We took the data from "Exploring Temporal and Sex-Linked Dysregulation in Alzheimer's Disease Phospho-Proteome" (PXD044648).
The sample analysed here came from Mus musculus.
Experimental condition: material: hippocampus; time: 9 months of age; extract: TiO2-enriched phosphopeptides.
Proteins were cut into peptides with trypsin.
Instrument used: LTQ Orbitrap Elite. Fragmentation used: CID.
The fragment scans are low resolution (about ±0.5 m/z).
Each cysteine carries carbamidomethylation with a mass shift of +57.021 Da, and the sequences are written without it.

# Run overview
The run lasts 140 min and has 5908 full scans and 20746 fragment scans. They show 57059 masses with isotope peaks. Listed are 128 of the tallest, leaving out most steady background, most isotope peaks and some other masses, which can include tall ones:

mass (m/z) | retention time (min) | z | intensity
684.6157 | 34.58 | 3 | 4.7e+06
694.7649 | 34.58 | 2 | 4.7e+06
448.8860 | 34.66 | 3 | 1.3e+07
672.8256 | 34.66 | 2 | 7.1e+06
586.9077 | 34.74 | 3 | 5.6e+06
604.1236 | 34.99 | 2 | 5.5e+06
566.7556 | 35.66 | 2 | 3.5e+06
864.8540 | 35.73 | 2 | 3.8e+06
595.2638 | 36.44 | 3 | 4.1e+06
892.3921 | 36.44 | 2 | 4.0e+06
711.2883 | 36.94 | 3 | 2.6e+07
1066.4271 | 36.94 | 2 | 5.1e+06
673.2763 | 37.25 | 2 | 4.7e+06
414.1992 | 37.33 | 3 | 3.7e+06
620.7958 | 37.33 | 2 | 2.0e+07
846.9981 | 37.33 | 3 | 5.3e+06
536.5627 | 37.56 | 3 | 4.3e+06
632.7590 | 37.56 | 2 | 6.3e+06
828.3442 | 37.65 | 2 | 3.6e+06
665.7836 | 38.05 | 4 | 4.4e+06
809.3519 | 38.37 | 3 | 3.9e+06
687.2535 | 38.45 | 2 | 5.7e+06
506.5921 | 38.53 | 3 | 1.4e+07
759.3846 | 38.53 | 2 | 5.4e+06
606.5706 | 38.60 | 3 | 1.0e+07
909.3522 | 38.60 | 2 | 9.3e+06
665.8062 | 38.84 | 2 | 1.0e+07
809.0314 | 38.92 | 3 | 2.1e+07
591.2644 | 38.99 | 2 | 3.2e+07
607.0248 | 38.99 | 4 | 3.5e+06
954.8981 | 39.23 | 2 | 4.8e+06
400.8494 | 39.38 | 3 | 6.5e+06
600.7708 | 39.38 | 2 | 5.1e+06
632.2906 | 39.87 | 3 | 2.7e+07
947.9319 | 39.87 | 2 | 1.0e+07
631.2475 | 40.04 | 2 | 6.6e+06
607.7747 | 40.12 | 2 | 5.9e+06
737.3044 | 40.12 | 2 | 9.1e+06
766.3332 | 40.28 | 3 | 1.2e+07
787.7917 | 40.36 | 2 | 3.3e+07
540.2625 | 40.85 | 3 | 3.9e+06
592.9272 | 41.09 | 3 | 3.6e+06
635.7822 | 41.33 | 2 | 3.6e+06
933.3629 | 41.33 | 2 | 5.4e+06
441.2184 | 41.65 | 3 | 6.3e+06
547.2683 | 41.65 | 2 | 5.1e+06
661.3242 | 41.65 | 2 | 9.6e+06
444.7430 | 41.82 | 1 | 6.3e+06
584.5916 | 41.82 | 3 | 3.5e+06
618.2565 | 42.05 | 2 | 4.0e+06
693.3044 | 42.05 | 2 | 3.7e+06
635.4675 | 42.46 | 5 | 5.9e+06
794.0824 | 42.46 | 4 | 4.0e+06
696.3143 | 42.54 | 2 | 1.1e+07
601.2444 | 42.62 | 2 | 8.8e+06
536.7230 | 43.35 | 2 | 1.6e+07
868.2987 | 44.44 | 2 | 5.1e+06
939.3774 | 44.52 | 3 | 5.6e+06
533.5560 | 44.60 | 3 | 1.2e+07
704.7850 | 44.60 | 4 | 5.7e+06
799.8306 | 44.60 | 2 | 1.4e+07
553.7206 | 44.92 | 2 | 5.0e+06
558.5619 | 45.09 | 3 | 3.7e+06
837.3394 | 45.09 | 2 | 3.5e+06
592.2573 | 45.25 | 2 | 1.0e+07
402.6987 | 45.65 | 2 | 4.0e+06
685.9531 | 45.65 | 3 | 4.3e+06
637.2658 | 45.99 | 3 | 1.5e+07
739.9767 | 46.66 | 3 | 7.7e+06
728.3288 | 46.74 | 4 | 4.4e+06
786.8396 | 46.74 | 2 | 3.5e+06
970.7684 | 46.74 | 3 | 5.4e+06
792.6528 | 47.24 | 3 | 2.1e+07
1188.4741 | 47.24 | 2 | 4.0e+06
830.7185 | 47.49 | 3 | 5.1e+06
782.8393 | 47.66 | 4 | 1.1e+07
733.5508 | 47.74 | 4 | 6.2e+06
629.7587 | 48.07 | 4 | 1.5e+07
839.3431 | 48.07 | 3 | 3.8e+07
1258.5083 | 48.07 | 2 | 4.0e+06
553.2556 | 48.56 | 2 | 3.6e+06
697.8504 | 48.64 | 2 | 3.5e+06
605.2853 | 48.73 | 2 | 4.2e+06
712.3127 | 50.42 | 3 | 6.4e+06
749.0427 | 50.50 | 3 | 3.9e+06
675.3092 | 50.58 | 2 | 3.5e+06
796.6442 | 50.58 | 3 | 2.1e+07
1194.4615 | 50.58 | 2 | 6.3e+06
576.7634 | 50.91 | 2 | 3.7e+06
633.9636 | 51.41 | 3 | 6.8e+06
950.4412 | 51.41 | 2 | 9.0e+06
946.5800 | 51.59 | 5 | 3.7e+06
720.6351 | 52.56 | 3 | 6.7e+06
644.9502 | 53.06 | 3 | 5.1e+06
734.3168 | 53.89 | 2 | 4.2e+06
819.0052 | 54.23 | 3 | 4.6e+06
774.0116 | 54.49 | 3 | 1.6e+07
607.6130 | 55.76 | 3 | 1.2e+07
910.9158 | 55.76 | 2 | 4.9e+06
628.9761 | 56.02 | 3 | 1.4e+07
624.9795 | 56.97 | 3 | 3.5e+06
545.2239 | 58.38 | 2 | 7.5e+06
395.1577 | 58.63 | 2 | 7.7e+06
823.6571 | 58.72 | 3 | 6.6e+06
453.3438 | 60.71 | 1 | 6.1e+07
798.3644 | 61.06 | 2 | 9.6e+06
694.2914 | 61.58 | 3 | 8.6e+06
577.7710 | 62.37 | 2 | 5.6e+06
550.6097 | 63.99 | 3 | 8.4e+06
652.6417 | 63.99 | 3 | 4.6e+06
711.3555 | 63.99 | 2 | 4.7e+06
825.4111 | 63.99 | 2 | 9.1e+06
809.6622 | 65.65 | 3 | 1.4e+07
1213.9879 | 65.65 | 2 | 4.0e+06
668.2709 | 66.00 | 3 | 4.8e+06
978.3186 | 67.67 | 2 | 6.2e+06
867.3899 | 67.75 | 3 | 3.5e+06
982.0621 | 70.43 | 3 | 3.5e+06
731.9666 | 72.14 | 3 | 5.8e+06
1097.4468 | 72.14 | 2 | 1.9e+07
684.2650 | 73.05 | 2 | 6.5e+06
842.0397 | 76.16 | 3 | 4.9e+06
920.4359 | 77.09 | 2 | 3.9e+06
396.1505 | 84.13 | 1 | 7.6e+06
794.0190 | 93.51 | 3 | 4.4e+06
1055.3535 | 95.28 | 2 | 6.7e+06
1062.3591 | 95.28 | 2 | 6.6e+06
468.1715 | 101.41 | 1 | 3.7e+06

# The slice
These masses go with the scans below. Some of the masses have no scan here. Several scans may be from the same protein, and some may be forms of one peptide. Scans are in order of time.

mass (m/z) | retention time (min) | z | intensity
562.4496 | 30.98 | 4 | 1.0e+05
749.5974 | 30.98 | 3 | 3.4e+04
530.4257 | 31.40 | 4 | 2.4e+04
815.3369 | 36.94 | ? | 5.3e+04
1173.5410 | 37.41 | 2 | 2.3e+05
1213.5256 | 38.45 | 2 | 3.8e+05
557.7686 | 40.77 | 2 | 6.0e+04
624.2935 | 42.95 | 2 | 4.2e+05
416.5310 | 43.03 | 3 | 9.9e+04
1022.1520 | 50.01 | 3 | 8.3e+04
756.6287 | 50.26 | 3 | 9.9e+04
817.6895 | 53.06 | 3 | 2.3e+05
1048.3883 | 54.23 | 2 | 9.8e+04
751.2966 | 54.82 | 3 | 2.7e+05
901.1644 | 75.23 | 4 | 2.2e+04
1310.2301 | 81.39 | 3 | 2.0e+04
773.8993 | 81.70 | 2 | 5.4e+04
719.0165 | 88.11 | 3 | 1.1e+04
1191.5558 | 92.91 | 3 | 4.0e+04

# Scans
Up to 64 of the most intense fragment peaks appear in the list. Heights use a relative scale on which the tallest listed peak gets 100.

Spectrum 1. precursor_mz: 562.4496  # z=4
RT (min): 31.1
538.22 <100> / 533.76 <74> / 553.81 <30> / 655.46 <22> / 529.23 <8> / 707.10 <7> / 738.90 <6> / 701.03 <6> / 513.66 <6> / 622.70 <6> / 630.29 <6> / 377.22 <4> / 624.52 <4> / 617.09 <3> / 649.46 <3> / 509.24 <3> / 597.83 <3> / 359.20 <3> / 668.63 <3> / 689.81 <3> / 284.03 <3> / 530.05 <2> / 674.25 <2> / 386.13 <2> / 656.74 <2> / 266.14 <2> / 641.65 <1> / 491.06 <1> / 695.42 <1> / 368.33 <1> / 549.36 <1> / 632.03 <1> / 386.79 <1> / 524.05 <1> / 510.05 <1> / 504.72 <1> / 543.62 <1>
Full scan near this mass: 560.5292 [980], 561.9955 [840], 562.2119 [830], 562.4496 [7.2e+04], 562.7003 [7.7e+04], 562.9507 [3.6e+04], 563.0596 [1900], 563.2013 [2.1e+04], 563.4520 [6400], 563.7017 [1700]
Best candidate: KDDS(ph)HS(ph)AEDSEDEKDDHK
Posterior probability: 45%
Alternative assignments: KDDS(ph)HSAEDS(ph)EDEKDDHK [30%]; KDDSHS(ph)AEDS(ph)EDEKDDHK [20%]
Source protein: Nuclear ubiquitous casein and cyclin-dependent kinase substrate 1 (Nucks1, Q80XU3)
Assigned peaks (top candidate): 284.03 -> y2, 359.20 -> b3, 529.23 -> y13^3, 538.22 -> prec-98^4, 655.46 -> b16^3, 689.81 -> b12-98^2, 738.90 -> b12^2

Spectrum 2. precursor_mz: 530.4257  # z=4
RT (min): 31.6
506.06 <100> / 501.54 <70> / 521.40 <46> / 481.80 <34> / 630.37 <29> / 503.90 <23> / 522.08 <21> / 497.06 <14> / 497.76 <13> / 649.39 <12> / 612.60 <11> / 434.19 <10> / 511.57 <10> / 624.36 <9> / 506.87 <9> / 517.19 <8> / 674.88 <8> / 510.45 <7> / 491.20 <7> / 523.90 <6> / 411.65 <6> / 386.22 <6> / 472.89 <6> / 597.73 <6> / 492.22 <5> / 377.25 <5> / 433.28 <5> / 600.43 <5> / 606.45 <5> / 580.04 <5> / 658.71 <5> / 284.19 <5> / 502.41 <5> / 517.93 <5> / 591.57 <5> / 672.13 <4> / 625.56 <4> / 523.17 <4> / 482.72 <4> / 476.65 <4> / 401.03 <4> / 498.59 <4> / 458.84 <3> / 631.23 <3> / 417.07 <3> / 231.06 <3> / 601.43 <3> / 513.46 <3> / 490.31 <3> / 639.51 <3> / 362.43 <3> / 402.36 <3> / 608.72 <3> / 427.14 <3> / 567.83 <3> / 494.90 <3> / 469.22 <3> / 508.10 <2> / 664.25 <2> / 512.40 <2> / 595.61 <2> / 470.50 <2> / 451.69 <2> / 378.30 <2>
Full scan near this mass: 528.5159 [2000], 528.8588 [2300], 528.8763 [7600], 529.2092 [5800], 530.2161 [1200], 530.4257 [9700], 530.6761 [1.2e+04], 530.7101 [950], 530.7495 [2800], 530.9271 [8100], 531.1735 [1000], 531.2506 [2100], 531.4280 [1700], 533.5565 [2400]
Best candidate: DDS(ph)HSAEDS(ph)EDEKDDHK
Posterior probability: 60%
Alternative assignments: DDSHS(ph)AEDS(ph)EDEKDDHK [35%]
Source protein: Nuclear ubiquitous casein and cyclin-dependent kinase substrate 1 (Nucks1, Q80XU3)
Assigned peaks (top candidate): 231.06 -> b2, 284.19 -> y2, 503.90 -> b9-98^2, 506.06 -> prec-98^4, 517.19 -> b4-18, 612.60 -> b15^3, 624.36 -> y5-18 or y15-18^3, 630.37 -> y15^3, 649.39 -> y10^2, 674.88 -> b11^2

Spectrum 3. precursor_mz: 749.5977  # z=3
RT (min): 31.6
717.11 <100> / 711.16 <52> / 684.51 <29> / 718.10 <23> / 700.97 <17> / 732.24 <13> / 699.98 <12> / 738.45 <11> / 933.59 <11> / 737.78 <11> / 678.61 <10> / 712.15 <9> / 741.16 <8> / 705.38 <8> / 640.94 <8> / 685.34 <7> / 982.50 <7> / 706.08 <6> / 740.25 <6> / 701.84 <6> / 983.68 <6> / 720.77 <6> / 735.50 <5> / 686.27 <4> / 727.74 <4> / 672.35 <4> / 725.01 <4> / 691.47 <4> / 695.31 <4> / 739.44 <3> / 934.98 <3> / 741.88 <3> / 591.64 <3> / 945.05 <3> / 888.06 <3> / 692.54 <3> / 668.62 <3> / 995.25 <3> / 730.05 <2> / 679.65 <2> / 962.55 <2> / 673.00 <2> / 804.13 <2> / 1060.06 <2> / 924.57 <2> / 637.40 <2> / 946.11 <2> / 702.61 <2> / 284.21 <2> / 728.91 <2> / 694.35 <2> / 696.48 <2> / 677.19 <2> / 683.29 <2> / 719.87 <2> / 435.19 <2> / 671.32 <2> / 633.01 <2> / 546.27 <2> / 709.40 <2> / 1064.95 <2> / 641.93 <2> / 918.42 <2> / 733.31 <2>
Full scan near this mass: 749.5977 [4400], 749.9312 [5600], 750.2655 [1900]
Best candidate: KDDS(ph)HSAEDS(ph)EDEKDDHK
Posterior probability: 50%
Alternative assignments: KDDSHS(ph)AEDS(ph)EDEKDDHK [25%]; KDDS(ph)HS(ph)AEDSEDEKDDHK [10%]
Source protein: Nuclear ubiquitous casein and cyclin-dependent kinase substrate 1 (Nucks1, Q80XU3)
Assigned peaks (top candidate): 284.21 -> y2, 591.64 -> y9^2, 717.11 -> prec-98^3, 732.24 -> b6-18, 733.31 -> b6-18 iso1, 738.45 -> b12^2, 933.59 -> b16-98^2, 945.05 -> y15^2, 982.50 -> b16^2, 1060.06 -> y17^2

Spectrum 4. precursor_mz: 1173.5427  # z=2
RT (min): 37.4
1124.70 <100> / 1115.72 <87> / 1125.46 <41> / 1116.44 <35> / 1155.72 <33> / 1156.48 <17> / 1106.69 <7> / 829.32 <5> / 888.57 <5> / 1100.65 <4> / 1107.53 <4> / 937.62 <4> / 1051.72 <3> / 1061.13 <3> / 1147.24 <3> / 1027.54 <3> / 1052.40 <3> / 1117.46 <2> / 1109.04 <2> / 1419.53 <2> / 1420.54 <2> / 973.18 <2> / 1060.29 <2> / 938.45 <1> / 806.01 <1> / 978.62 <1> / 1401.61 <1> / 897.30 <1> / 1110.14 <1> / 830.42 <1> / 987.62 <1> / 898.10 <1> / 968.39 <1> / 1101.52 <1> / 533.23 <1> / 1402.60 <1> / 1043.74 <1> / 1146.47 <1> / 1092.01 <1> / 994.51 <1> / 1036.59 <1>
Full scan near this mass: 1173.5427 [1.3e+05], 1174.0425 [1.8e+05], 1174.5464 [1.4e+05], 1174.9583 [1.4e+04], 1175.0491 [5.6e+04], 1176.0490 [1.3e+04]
Best candidate: ENSAAPSPGRPQSAS(ph)PAKEEQK
Posterior probability: 60%
Alternative assignments: ENSAAPS(ph)PGRPQSASPAKEEQK [15%]; ENSAAPSPGRPQS(ph)ASPAKEEQK [10%]
Source protein: Paralemmin-1 (Palm, Q9Z0P4)
Assigned peaks (top candidate): 829.32 -> y7, 830.42 -> y7 iso1, 888.57 -> y17-98^2, 937.62 -> y17^2, 1051.72 -> b21-98^2, 1109.04 -> y21^2, 1124.70 -> prec-98^2

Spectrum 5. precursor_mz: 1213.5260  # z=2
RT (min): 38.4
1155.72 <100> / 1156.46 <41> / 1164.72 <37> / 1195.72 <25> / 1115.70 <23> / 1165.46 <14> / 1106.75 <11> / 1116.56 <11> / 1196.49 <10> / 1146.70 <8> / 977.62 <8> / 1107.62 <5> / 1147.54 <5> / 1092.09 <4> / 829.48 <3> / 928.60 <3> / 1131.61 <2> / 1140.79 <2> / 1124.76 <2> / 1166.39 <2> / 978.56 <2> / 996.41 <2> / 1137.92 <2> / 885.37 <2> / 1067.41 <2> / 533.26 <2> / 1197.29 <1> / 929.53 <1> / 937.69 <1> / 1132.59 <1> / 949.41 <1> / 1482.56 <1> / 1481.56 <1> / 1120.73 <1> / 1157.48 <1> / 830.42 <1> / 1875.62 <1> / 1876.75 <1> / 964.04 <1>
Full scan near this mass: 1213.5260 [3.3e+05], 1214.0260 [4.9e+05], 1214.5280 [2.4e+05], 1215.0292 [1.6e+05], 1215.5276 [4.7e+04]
Best candidate: ENSAAPS(ph)PGRPQSAS(ph)PAKEEQK
Posterior probability: 50%
Alternative assignments: ENSAAPSPGRPQS(ph)AS(ph)PAKEEQK [35%]
Source protein: Paralemmin-1 (Palm, Q9Z0P4)
Assigned peaks (top candidate): 533.26 -> y4, 829.48 -> y7, 830.42 -> y7 iso1, 928.60 -> y17-98^2, 949.41 -> b10-98, 977.62 -> y17^2, 996.41 -> y8, 1067.41 -> y9, 1131.61 -> b21-18^2, 1164.72 -> prec-98^2

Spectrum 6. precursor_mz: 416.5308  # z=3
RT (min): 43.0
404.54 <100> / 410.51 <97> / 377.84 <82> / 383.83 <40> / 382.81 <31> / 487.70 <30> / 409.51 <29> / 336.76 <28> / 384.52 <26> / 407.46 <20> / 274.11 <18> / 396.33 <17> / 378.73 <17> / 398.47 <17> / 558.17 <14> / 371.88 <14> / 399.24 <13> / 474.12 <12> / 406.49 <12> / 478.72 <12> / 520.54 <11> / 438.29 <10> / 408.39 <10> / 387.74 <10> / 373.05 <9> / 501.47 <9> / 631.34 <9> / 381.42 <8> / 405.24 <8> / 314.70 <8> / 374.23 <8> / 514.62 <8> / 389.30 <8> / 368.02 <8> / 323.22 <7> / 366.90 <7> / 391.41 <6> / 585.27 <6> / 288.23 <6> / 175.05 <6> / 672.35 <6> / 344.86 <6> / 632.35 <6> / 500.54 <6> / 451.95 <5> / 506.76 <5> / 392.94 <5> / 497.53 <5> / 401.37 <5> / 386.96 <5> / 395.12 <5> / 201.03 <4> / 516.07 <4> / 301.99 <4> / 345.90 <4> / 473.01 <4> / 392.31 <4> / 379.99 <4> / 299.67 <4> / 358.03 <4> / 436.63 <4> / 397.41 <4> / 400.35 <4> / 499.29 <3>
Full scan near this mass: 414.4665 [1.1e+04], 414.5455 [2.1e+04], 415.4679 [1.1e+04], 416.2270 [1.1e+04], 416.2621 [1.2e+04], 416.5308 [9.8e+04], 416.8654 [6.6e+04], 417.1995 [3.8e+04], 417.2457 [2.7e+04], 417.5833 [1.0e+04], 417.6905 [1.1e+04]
Best candidate: RSYAS(ph)ETVVR
Posterior probability: 85%
Alternative assignments: RS(ph)YASETVVR [5%]
Source protein: Glial fibrillary acidic protein (Gfap, P03995)
Assigned peaks (top candidate): 175.05 -> y1, 274.11 -> y2, 336.76 -> y6-98^2, 383.83 -> prec-98^3, 387.74 -> b6^2, 410.51 -> prec-18^3, 438.29 -> b7^2, 474.12 -> y4, 478.72 -> b8-18^2, 487.70 -> b8^2, 672.35 -> y6-98

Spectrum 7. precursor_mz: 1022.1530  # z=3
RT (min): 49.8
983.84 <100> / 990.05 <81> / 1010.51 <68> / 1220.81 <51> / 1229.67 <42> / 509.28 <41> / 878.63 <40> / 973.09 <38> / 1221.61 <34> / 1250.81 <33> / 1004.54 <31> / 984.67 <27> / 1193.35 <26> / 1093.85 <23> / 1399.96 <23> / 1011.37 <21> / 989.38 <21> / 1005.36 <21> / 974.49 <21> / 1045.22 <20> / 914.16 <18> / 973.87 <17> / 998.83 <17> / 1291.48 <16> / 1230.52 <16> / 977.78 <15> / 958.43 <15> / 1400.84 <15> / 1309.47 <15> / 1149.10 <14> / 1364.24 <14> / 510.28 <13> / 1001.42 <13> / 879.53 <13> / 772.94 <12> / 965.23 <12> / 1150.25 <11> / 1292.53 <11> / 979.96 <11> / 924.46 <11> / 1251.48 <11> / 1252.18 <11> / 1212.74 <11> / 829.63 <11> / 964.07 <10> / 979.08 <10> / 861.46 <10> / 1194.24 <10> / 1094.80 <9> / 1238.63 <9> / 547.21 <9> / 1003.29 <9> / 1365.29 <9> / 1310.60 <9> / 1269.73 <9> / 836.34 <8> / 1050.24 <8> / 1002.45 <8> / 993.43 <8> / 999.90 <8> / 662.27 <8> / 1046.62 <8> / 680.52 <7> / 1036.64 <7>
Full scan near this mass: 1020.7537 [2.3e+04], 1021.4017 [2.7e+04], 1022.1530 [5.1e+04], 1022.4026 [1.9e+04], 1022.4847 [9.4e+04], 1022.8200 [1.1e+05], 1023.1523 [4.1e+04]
Best candidate: EHANIDAQSGSQAPNPSTTISPGKS(ph)PPPAK
Posterior probability: 60%
Alternative assignments: EHANIDAQSGSQAPNPSTTIS(ph)PGKSPPPAK [25%]; EHANIDAQSGSQAPNPS(ph)TTISPGKSPPPAK [5%]
Source protein: NAD-dependent protein deacetylase sirtuin-2 (Sirt2, Q8VDQ8)
Assigned peaks (top candidate): 509.28 -> y5, 510.28 -> y5 iso1, 662.27 -> b6-18, 680.52 -> b6, 772.94 -> y15^2, 829.63 -> y17-98^2 or y16^2, 861.46 -> y8, 878.63 -> y17^2, 914.16 -> y18^2, 958.43 -> y9, 1010.51 -> b20^2, 1050.24 -> y21^2, 1093.85 -> y22^2 or b22-18^2, 1193.35 -> y24^2, 1229.67 -> b25-98^2, 1238.63 -> b12, 1250.81 -> y25^2, 1269.73 -> b25-18^2, 1291.48 -> b13-18, 1292.53 -> b13-18 iso1, 1309.47 -> b13, 1310.60 -> b13 iso1, 1364.24 -> y27^2, 1399.96 -> y28^2

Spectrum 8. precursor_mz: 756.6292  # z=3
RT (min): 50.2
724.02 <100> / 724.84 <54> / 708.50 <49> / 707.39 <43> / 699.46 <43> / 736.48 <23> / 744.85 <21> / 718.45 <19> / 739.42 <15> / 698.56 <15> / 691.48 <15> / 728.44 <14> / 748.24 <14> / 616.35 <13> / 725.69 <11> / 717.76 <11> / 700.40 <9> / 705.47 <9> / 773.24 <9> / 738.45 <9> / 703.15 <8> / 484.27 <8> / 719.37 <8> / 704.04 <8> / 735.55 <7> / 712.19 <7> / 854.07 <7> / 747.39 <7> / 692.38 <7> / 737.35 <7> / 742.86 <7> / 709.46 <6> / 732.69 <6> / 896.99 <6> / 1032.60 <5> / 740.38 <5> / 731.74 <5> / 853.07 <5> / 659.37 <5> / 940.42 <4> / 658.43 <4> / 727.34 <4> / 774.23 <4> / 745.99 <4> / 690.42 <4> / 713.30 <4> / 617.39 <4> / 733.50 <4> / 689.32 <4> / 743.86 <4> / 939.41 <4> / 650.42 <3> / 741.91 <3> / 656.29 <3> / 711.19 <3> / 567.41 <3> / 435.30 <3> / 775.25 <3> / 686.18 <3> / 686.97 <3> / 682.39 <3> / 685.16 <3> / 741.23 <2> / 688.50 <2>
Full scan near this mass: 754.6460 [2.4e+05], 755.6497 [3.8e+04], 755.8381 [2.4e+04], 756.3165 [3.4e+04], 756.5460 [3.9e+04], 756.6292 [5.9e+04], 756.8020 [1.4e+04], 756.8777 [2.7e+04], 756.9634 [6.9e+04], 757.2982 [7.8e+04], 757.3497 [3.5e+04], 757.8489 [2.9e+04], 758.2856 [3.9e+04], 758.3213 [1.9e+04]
Best candidate: M(ox)GPSSSPIPS(ph)PS(ph)PS(ph)PTDSKR
Posterior probability: 30%
Alternative assignments: M(ox)GPSSS(ph)PIPSPS(ph)PS(ph)PTDSKR [20%]; M(ox)GPSSSPIPS(ph)PS(ph)PSPTDS(ph)KR [15%]; M(ox)GPSSS(ph)PIPSPS(ph)PSPTDS(ph)KR [10%]
Source protein: Protein kinase C gamma type (Prkcg, P63318), if the peptide is right
Assigned peaks (top candidate): 616.35 -> y10^2, 703.15 -> y6, 724.02 -> prec-98^3, 739.42 -> y12-18^2, 748.24 -> y12^2, 773.24 -> b8, 774.23 -> b8 iso1, 896.99 -> y15^2, 939.41 -> b10-98

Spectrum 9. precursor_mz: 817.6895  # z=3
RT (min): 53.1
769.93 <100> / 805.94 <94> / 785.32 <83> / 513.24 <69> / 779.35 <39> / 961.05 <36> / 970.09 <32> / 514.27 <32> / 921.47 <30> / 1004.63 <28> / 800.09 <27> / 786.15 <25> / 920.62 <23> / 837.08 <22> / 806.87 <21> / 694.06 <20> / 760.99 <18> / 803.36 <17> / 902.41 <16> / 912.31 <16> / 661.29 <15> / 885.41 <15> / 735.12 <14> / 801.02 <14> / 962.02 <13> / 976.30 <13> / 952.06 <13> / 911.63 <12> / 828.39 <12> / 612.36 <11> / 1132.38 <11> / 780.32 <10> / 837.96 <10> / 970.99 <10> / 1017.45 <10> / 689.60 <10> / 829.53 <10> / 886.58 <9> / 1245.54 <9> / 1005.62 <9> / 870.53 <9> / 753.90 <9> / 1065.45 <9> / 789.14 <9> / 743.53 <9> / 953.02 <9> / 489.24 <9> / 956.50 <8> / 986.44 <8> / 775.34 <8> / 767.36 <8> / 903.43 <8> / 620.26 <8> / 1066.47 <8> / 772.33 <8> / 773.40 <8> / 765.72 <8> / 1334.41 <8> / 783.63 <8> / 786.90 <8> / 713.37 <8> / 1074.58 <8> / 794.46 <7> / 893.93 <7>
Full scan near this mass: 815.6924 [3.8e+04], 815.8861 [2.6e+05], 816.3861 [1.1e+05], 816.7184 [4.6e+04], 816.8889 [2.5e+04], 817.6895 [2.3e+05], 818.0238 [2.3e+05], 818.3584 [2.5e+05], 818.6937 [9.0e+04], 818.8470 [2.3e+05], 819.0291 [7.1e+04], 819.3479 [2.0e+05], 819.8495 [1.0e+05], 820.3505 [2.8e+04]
Best candidate: SVSESHT(ph)PCPSESTGDTVPLQR
Posterior probability: 40%
Alternative assignments: S(ph)VSESHTPCPSESTGDTVPLQR [25%]; SVSES(ph)HTPCPSESTGDTVPLQR [15%]; SVS(ph)ESHTPCPSESTGDTVPLQR [15%]
Source protein: TBC1 domain family member 22A (Tbc1d22a, Q8R5A6)
Assigned peaks (top candidate): 513.24 -> y4, 514.27 -> y4 iso1, 612.36 -> y5, 694.06 -> y13^2, 713.37 -> y6, 735.12 -> b14-98^2, 785.32 -> prec-98^3, 803.36 -> b15-18^2, 828.39 -> y7, 885.41 -> y8, 886.58 -> y8 iso1, 920.62 -> b17^2, 961.05 -> b18-18^2, 970.09 -> b18^2, 986.44 -> y9, 1065.45 -> b9

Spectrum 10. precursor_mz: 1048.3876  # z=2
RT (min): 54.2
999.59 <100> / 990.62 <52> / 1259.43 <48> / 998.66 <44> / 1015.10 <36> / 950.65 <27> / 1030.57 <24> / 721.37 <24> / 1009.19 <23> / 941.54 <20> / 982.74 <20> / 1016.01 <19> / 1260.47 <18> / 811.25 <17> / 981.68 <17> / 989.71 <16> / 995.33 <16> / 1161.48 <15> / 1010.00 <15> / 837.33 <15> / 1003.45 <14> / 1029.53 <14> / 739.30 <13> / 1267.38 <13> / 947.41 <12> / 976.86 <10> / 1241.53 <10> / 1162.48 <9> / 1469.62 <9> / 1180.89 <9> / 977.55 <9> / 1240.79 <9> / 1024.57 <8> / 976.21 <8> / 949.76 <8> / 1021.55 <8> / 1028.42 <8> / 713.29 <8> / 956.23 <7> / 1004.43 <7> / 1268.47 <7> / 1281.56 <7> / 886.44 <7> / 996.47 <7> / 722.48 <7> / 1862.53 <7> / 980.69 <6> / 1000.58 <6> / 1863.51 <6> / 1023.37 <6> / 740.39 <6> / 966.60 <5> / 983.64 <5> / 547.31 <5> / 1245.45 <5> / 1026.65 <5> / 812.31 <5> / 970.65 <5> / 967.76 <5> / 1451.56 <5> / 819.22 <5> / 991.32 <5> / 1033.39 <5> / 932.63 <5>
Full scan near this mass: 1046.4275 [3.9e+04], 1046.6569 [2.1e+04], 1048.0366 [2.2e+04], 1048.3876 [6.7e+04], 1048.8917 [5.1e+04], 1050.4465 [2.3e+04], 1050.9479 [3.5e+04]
Best candidate: MGPS(ph)SSPIPS(ph)PSPS(ph)PTDSK
Posterior probability: 20%
Alternative assignments: MGPSS(ph)SPIPS(ph)PSPS(ph)PTDSK [15%]; MGPS(ph)SSPIPSPS(ph)PS(ph)PTDSK [15%]; MGPSS(ph)SPIPSPS(ph)PS(ph)PTDSK [10%]
Source protein: Protein kinase C gamma type (Prkcg, P63318), if the peptide is right
Assigned peaks (top candidate): 547.31 -> y5, 713.29 -> y7-98, 739.30 -> b8-98, 740.39 -> b8-98 iso1, 811.25 -> y7, 812.31 -> y7 iso1, 819.22 -> b8-18, 837.33 -> b8, 982.74 -> y18^2, 995.33 -> y9, 996.47 -> y9 iso1, 999.59 -> prec-98^2, 1003.45 -> b10-98, 1004.43 -> b10-98 iso1, 1161.48 -> y11-98, 1241.53 -> y11-18, 1259.43 -> y11, 1260.47 -> y11 iso1, 1267.38 -> b12-18, 1268.47 -> b12-18 iso1, 1469.62 -> y13, 1862.53 -> b17, 1863.51 -> b17 iso1

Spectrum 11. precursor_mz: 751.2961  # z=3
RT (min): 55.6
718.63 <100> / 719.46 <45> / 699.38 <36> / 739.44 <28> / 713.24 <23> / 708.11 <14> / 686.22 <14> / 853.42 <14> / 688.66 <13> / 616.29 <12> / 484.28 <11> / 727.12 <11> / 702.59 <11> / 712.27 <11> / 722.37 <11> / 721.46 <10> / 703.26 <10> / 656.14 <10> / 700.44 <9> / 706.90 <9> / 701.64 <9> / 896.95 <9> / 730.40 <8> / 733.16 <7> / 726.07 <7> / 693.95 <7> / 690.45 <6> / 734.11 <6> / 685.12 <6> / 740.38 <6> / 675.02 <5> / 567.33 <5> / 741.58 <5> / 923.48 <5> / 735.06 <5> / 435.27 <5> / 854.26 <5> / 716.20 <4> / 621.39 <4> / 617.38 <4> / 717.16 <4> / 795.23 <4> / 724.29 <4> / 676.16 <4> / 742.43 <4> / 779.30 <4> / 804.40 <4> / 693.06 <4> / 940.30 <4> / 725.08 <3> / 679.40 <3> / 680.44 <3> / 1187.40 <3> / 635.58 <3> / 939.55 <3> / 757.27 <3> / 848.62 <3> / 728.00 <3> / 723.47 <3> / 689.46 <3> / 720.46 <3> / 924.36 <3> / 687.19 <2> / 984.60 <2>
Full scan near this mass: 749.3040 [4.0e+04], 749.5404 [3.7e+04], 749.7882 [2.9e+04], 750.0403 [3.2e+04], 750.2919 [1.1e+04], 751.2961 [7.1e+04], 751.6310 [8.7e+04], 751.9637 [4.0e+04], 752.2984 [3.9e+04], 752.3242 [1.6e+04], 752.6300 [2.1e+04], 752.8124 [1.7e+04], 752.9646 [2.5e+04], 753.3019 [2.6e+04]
Best candidate: MGPSSSPIPS(ph)PS(ph)PS(ph)PTDSKR
Posterior probability: 50%
Alternative assignments: MGPSSS(ph)PIPSPS(ph)PS(ph)PTDSKR [20%]; MGPSSSPIPS(ph)PS(ph)PSPTDS(ph)KR [5%]
Source protein: Protein kinase C gamma type (Prkcg, P63318), if the peptide is right
Assigned peaks (top candidate): 435.27 -> y8-98^2, 484.28 -> y8^2, 567.33 -> y10-98^2, 616.29 -> y10^2 or a7, 686.22 -> y6-17, 687.19 -> y6-17 iso1, 688.66 -> y18^3, 699.38 -> y12-98^2 or y11^2, 703.26 -> y6, 718.63 -> prec-98^3, 739.44 -> b8-18 or y12-18^2, 757.27 -> b8, 804.40 -> y14-98^2, 853.42 -> y14^2 or y7-17, 896.95 -> y15^2, 1187.40 -> b12-98

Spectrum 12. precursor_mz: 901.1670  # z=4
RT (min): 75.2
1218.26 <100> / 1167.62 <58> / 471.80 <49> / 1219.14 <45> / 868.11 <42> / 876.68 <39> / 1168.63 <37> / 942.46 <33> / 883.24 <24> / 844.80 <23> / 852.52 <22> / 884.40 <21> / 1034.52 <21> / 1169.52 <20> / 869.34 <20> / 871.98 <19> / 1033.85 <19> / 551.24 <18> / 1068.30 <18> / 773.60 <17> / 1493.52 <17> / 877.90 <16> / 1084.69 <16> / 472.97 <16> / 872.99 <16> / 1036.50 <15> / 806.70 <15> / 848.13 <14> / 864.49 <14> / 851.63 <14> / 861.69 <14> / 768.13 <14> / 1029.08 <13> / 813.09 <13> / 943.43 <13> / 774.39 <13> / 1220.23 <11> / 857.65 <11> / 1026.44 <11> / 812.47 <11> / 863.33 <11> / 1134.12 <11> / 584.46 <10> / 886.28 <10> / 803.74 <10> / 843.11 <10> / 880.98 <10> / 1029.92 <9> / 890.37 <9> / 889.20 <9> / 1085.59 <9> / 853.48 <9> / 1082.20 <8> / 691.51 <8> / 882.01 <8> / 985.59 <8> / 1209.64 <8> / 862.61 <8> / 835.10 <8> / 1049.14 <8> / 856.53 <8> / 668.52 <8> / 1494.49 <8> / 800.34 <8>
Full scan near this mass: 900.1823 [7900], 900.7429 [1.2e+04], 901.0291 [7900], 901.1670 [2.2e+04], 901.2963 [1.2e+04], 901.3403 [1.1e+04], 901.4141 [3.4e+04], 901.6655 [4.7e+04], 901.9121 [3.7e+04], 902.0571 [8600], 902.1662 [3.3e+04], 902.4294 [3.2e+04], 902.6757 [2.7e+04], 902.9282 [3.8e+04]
Best candidate: GPSPLVTM(ox)TPAVPAVT(ph)PVDEESSDGEPDQEAVQR
Posterior probability: 35%
Alternative assignments: GPSPLVTM(ox)TPAVPAVTPVDEES(ph)SDGEPDQEAVQR [30%]; GPSPLVTM(ox)TPAVPAVTPVDEESS(ph)DGEPDQEAVQR [25%]
Source protein: Serine/threonine-protein kinase SIK3 (Sik3, Q6P4S6)
Assigned peaks (top candidate): 471.80 -> y8^2, 551.24 -> b6, 668.52 -> b14^2, 857.65 -> b18-98^2, 876.68 -> prec-98^4, 942.46 -> y8, 943.43 -> y8 iso1, 1068.30 -> b11, 1134.12 -> y20^2, 1167.62 -> b12, 1168.63 -> b12 iso1, 1218.26 -> y22^2

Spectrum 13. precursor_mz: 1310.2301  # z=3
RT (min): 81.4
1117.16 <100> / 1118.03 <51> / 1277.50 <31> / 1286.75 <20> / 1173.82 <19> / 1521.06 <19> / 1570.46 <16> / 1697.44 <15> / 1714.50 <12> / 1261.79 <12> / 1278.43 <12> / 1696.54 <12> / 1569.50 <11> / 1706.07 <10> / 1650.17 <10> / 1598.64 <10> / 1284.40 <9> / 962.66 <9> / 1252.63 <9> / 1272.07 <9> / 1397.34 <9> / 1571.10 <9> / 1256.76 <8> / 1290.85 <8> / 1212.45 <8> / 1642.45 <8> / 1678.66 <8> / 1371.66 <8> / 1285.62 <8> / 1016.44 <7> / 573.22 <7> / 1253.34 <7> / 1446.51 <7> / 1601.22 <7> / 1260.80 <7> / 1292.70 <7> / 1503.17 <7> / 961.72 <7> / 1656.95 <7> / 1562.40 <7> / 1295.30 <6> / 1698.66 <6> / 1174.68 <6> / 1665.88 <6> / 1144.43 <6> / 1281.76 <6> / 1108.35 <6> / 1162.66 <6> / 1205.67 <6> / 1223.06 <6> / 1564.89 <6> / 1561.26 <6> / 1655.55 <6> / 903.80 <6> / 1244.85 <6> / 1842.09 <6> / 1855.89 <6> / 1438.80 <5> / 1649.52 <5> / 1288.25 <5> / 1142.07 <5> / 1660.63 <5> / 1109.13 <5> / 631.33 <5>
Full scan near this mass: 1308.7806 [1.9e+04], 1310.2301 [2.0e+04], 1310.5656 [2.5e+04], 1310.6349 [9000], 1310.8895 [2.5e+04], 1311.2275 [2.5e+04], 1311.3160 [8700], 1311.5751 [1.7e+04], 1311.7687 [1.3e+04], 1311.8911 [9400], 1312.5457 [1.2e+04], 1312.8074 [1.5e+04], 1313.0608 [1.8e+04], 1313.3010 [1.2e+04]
Best candidate: DAESVECPDADS(ph)LNIPDVDEEGFSIKPEANQNDTK
Posterior probability: 85%
Alternative assignments: none
Source protein: F-BAR domain only protein 2 (Fcho2, Q3UQN2)
Assigned peaks: 631.33 -> b6, 961.72 -> y17^2, 1016.44 -> y9, 1117.16 -> y20^2, 1142.07 -> b21-98^2, 1144.43 -> y10, 1173.82 -> y21^2, 1272.07 -> y34^3, 1277.50 -> prec-98^3, 1284.40 -> b23-18^2 or b23-17^2, 1371.66 -> b13-98, 1569.50 -> y28^2, 1570.46 -> b28^2, 1598.64 -> b15-98, 1650.17 -> y29^2, 1678.66 -> b15-18, 1696.54 -> b15, 1697.44 -> b15 iso1, 1714.50 -> y30^2

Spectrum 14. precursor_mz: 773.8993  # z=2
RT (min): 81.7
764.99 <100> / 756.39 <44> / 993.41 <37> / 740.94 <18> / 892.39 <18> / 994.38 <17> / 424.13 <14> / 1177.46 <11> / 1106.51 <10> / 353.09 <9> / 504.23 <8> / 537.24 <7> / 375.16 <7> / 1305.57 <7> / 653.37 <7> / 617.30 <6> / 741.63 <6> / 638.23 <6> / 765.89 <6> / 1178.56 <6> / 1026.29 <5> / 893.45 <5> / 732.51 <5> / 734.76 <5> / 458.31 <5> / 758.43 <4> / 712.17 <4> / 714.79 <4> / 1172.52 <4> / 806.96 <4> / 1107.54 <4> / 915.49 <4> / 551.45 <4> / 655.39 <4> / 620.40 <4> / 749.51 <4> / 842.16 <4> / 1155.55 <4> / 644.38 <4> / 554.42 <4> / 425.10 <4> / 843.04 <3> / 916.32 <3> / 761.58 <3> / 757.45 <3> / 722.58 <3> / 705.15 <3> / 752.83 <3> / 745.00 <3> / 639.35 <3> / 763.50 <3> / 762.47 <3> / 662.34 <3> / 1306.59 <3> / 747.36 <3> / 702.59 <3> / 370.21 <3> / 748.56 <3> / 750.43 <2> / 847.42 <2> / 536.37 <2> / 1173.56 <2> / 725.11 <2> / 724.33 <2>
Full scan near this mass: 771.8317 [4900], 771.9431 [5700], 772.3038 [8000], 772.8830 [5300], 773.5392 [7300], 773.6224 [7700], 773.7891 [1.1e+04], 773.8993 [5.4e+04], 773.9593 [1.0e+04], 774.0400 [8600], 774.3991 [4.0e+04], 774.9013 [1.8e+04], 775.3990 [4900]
Best candidate: QLQALTCDLESLR
Posterior probability: 99%
Alternative assignments: none
Source protein: Glial fibrillary acidic protein (Gfap, P03995)
Assigned peaks: 353.09 -> b3-17, 370.21 -> b3, 375.16 -> y3, 424.13 -> b4-17, 425.10 -> b4-17 iso1, 504.23 -> y4, 537.24 -> b5-17, 554.42 -> b5, 617.30 -> y5, 638.23 -> b6-17, 639.35 -> b6-17 iso1, 655.39 -> b6, 764.99 -> prec-18^2, 892.39 -> y7, 893.45 -> y7 iso1, 993.41 -> y8, 994.38 -> y8 iso1, 1106.51 -> y9, 1107.54 -> y9 iso1, 1155.55 -> b10-17, 1172.52 -> b10, 1173.56 -> b10 iso1, 1177.46 -> y10, 1178.56 -> y10 iso1, 1305.57 -> y11, 1306.59 -> y11 iso1

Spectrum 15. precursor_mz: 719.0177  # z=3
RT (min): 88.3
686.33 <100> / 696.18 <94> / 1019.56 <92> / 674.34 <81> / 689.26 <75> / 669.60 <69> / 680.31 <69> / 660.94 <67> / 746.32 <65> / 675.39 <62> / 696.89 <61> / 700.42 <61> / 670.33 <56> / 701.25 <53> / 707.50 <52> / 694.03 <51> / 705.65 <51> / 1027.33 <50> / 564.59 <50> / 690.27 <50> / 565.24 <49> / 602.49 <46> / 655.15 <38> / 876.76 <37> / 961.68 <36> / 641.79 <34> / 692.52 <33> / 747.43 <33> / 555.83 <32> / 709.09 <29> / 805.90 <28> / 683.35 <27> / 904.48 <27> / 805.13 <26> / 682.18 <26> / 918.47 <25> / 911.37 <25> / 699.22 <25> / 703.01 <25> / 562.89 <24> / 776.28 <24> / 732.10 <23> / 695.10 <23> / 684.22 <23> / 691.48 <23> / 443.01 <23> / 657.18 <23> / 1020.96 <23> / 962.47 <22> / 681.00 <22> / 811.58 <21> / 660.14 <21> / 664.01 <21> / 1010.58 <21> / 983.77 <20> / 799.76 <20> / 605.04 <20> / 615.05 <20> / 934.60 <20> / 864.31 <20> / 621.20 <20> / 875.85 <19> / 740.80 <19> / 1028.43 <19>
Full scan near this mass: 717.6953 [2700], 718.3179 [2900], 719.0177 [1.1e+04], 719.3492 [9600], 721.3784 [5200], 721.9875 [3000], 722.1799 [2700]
Best candidate: YLLSQSS(ph)PAPLTAAEEELR
Posterior probability: 85%
Alternative assignments: none
Source protein: Twinfilin-1 (Twf1, Q91YR1)
Assigned peaks: 562.89 -> b10^2, 564.59 -> y10^2, 683.35 -> y13-98^2, 686.33 -> prec-98^3, 705.65 -> b13^2, 740.80 -> b14^2, 746.32 -> y6, 747.43 -> y6 iso1, 776.28 -> y14^2, 918.47 -> y8, 934.60 -> b17^2, 1027.33 -> b9, 1028.43 -> b9 iso1

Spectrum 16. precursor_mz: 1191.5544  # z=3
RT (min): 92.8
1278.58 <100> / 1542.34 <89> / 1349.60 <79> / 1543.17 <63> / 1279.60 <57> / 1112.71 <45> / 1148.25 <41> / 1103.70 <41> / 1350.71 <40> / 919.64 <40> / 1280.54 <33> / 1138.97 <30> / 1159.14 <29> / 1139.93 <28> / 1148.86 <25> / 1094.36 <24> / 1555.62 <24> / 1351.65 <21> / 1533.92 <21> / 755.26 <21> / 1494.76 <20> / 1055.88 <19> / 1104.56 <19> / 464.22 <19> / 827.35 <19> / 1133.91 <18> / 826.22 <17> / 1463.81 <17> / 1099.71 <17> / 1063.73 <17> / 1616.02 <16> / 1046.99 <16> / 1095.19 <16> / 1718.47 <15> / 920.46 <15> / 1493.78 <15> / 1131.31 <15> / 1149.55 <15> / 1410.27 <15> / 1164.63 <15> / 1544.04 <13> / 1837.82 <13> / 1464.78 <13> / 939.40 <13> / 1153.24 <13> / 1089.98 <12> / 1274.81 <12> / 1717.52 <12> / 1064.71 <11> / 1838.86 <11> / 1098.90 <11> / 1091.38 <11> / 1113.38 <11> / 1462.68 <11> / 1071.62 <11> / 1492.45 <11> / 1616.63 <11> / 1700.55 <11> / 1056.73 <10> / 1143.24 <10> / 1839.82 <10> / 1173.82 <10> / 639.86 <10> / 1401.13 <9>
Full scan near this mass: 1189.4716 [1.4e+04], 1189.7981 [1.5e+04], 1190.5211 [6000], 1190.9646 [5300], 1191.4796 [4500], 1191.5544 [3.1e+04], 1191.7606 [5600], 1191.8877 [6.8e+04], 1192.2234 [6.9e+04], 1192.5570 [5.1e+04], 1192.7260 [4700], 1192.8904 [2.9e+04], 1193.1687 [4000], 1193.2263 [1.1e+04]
Best candidate: ENVFPGS(ph)TTRTFCGTPDYIAPEIIAYQPYGK
Posterior probability: 45%
Alternative assignments: ENVFPGSTTRTFCGT(ph)PDYIAPEIIAYQPYGK [15%]; ENVFPGSTT(ph)RTFCGTPDYIAPEIIAYQPYGK [10%]; ENVFPGST(ph)TRTFCGTPDYIAPEIIAYQPYGK [10%]
Source protein: Protein kinase C gamma type (Prkcg, P63318), if the peptide is right
Assigned peaks (top candidate): 464.22 -> y4, 639.86 -> y11^2, 755.26 -> y6, 826.22 -> y7, 919.64 -> y16^2, 939.40 -> y8, 1046.99 -> b18-18^2, 1055.88 -> b18^2, 1063.73 -> b19-98^2, 1098.90 -> b20-98^2, 1112.71 -> b19^2, 1138.97 -> b20-18^2, 1148.25 -> b20^2, 1159.14 -> prec-98^3, 1278.58 -> y11, 1279.60 -> y11 iso1, 1349.60 -> y12, 1350.71 -> y12 iso1, 1462.68 -> y13, 1493.78 -> y26^2, 1542.34 -> y27^2, 1555.62 -> b27^2, 1616.02 -> y28^2 or y29-98^2, 1837.82 -> y16, 1838.86 -> y16 iso1

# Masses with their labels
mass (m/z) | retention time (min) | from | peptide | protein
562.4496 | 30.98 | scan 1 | KDDS(ph)HS(ph)AEDSEDEKDDHK (site uncertain) | Nucks1
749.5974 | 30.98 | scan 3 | KDDS(ph)HSAEDS(ph)EDEKDDHK (site uncertain) | Nucks1
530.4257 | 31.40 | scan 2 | DDS(ph)HSAEDS(ph)EDEKDDHK (site uncertain) | Nucks1
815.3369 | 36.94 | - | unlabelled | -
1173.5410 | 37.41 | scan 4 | ENSAAPSPGRPQSAS(ph)PAKEEQK (site uncertain) | Palm
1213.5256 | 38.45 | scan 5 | ENSAAPS(ph)PGRPQSAS(ph)PAKEEQK (site uncertain) | Palm
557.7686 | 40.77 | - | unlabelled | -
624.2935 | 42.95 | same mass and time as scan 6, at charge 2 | RSYAS(ph)ETVVR (site uncertain) | Gfap
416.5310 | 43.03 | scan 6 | RSYAS(ph)ETVVR (site uncertain) | Gfap
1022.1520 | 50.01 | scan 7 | EHANIDAQSGSQAPNPSTTISPGKS(ph)PPPAK (site uncertain) | Sirt2
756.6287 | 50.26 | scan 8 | M(ox)GPSSSPIPS(ph)PS(ph)PS(ph)PTDSKR (only a guess) | Prkcg, if the peptide is right
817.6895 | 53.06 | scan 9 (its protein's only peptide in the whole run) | SVSESHT(ph)PCPSESTGDTVPLQR (site uncertain) | Tbc1d22a (rests on one peptide)
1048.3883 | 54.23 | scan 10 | MGPS(ph)SSPIPS(ph)PSPS(ph)PTDSK (only a guess) | Prkcg, if the peptide is right
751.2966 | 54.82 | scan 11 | MGPSSSPIPS(ph)PS(ph)PS(ph)PTDSKR (uncertain) | Prkcg, if the peptide is right
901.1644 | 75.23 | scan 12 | GPSPLVTM(ox)TPAVPAVT(ph)PVDEESSDGEPDQEAVQR (site uncertain) | Sik3
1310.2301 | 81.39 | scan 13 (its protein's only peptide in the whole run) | DAESVECPDADS(ph)LNIPDVDEEGFSIKPEANQNDTK | Fcho2 (rests on one peptide)
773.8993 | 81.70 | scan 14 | QLQALTCDLESLR | Gfap
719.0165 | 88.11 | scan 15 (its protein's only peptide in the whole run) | YLLSQSS(ph)PAPLTAAEEELR | Twf1 (rests on one peptide)
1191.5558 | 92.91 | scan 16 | ENVFPGS(ph)TTRTFCGTPDYIAPEIIAYQPYGK (only a guess) | Prkcg, if the peptide is right

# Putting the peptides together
- Scans 1, 2 and 3: 2 peptides of Nuclear ubiquitous casein and cyclin-dependent kinase substrate 1 (Nucks1, Q80XU3). These scans cover residues 70-87 of its 234 residues.
- Scans 6 and 14: 2 peptides of Glial fibrillary acidic protein (Gfap, P03995). These scans cover residues 11-20 and 285-297 of its 430 residues.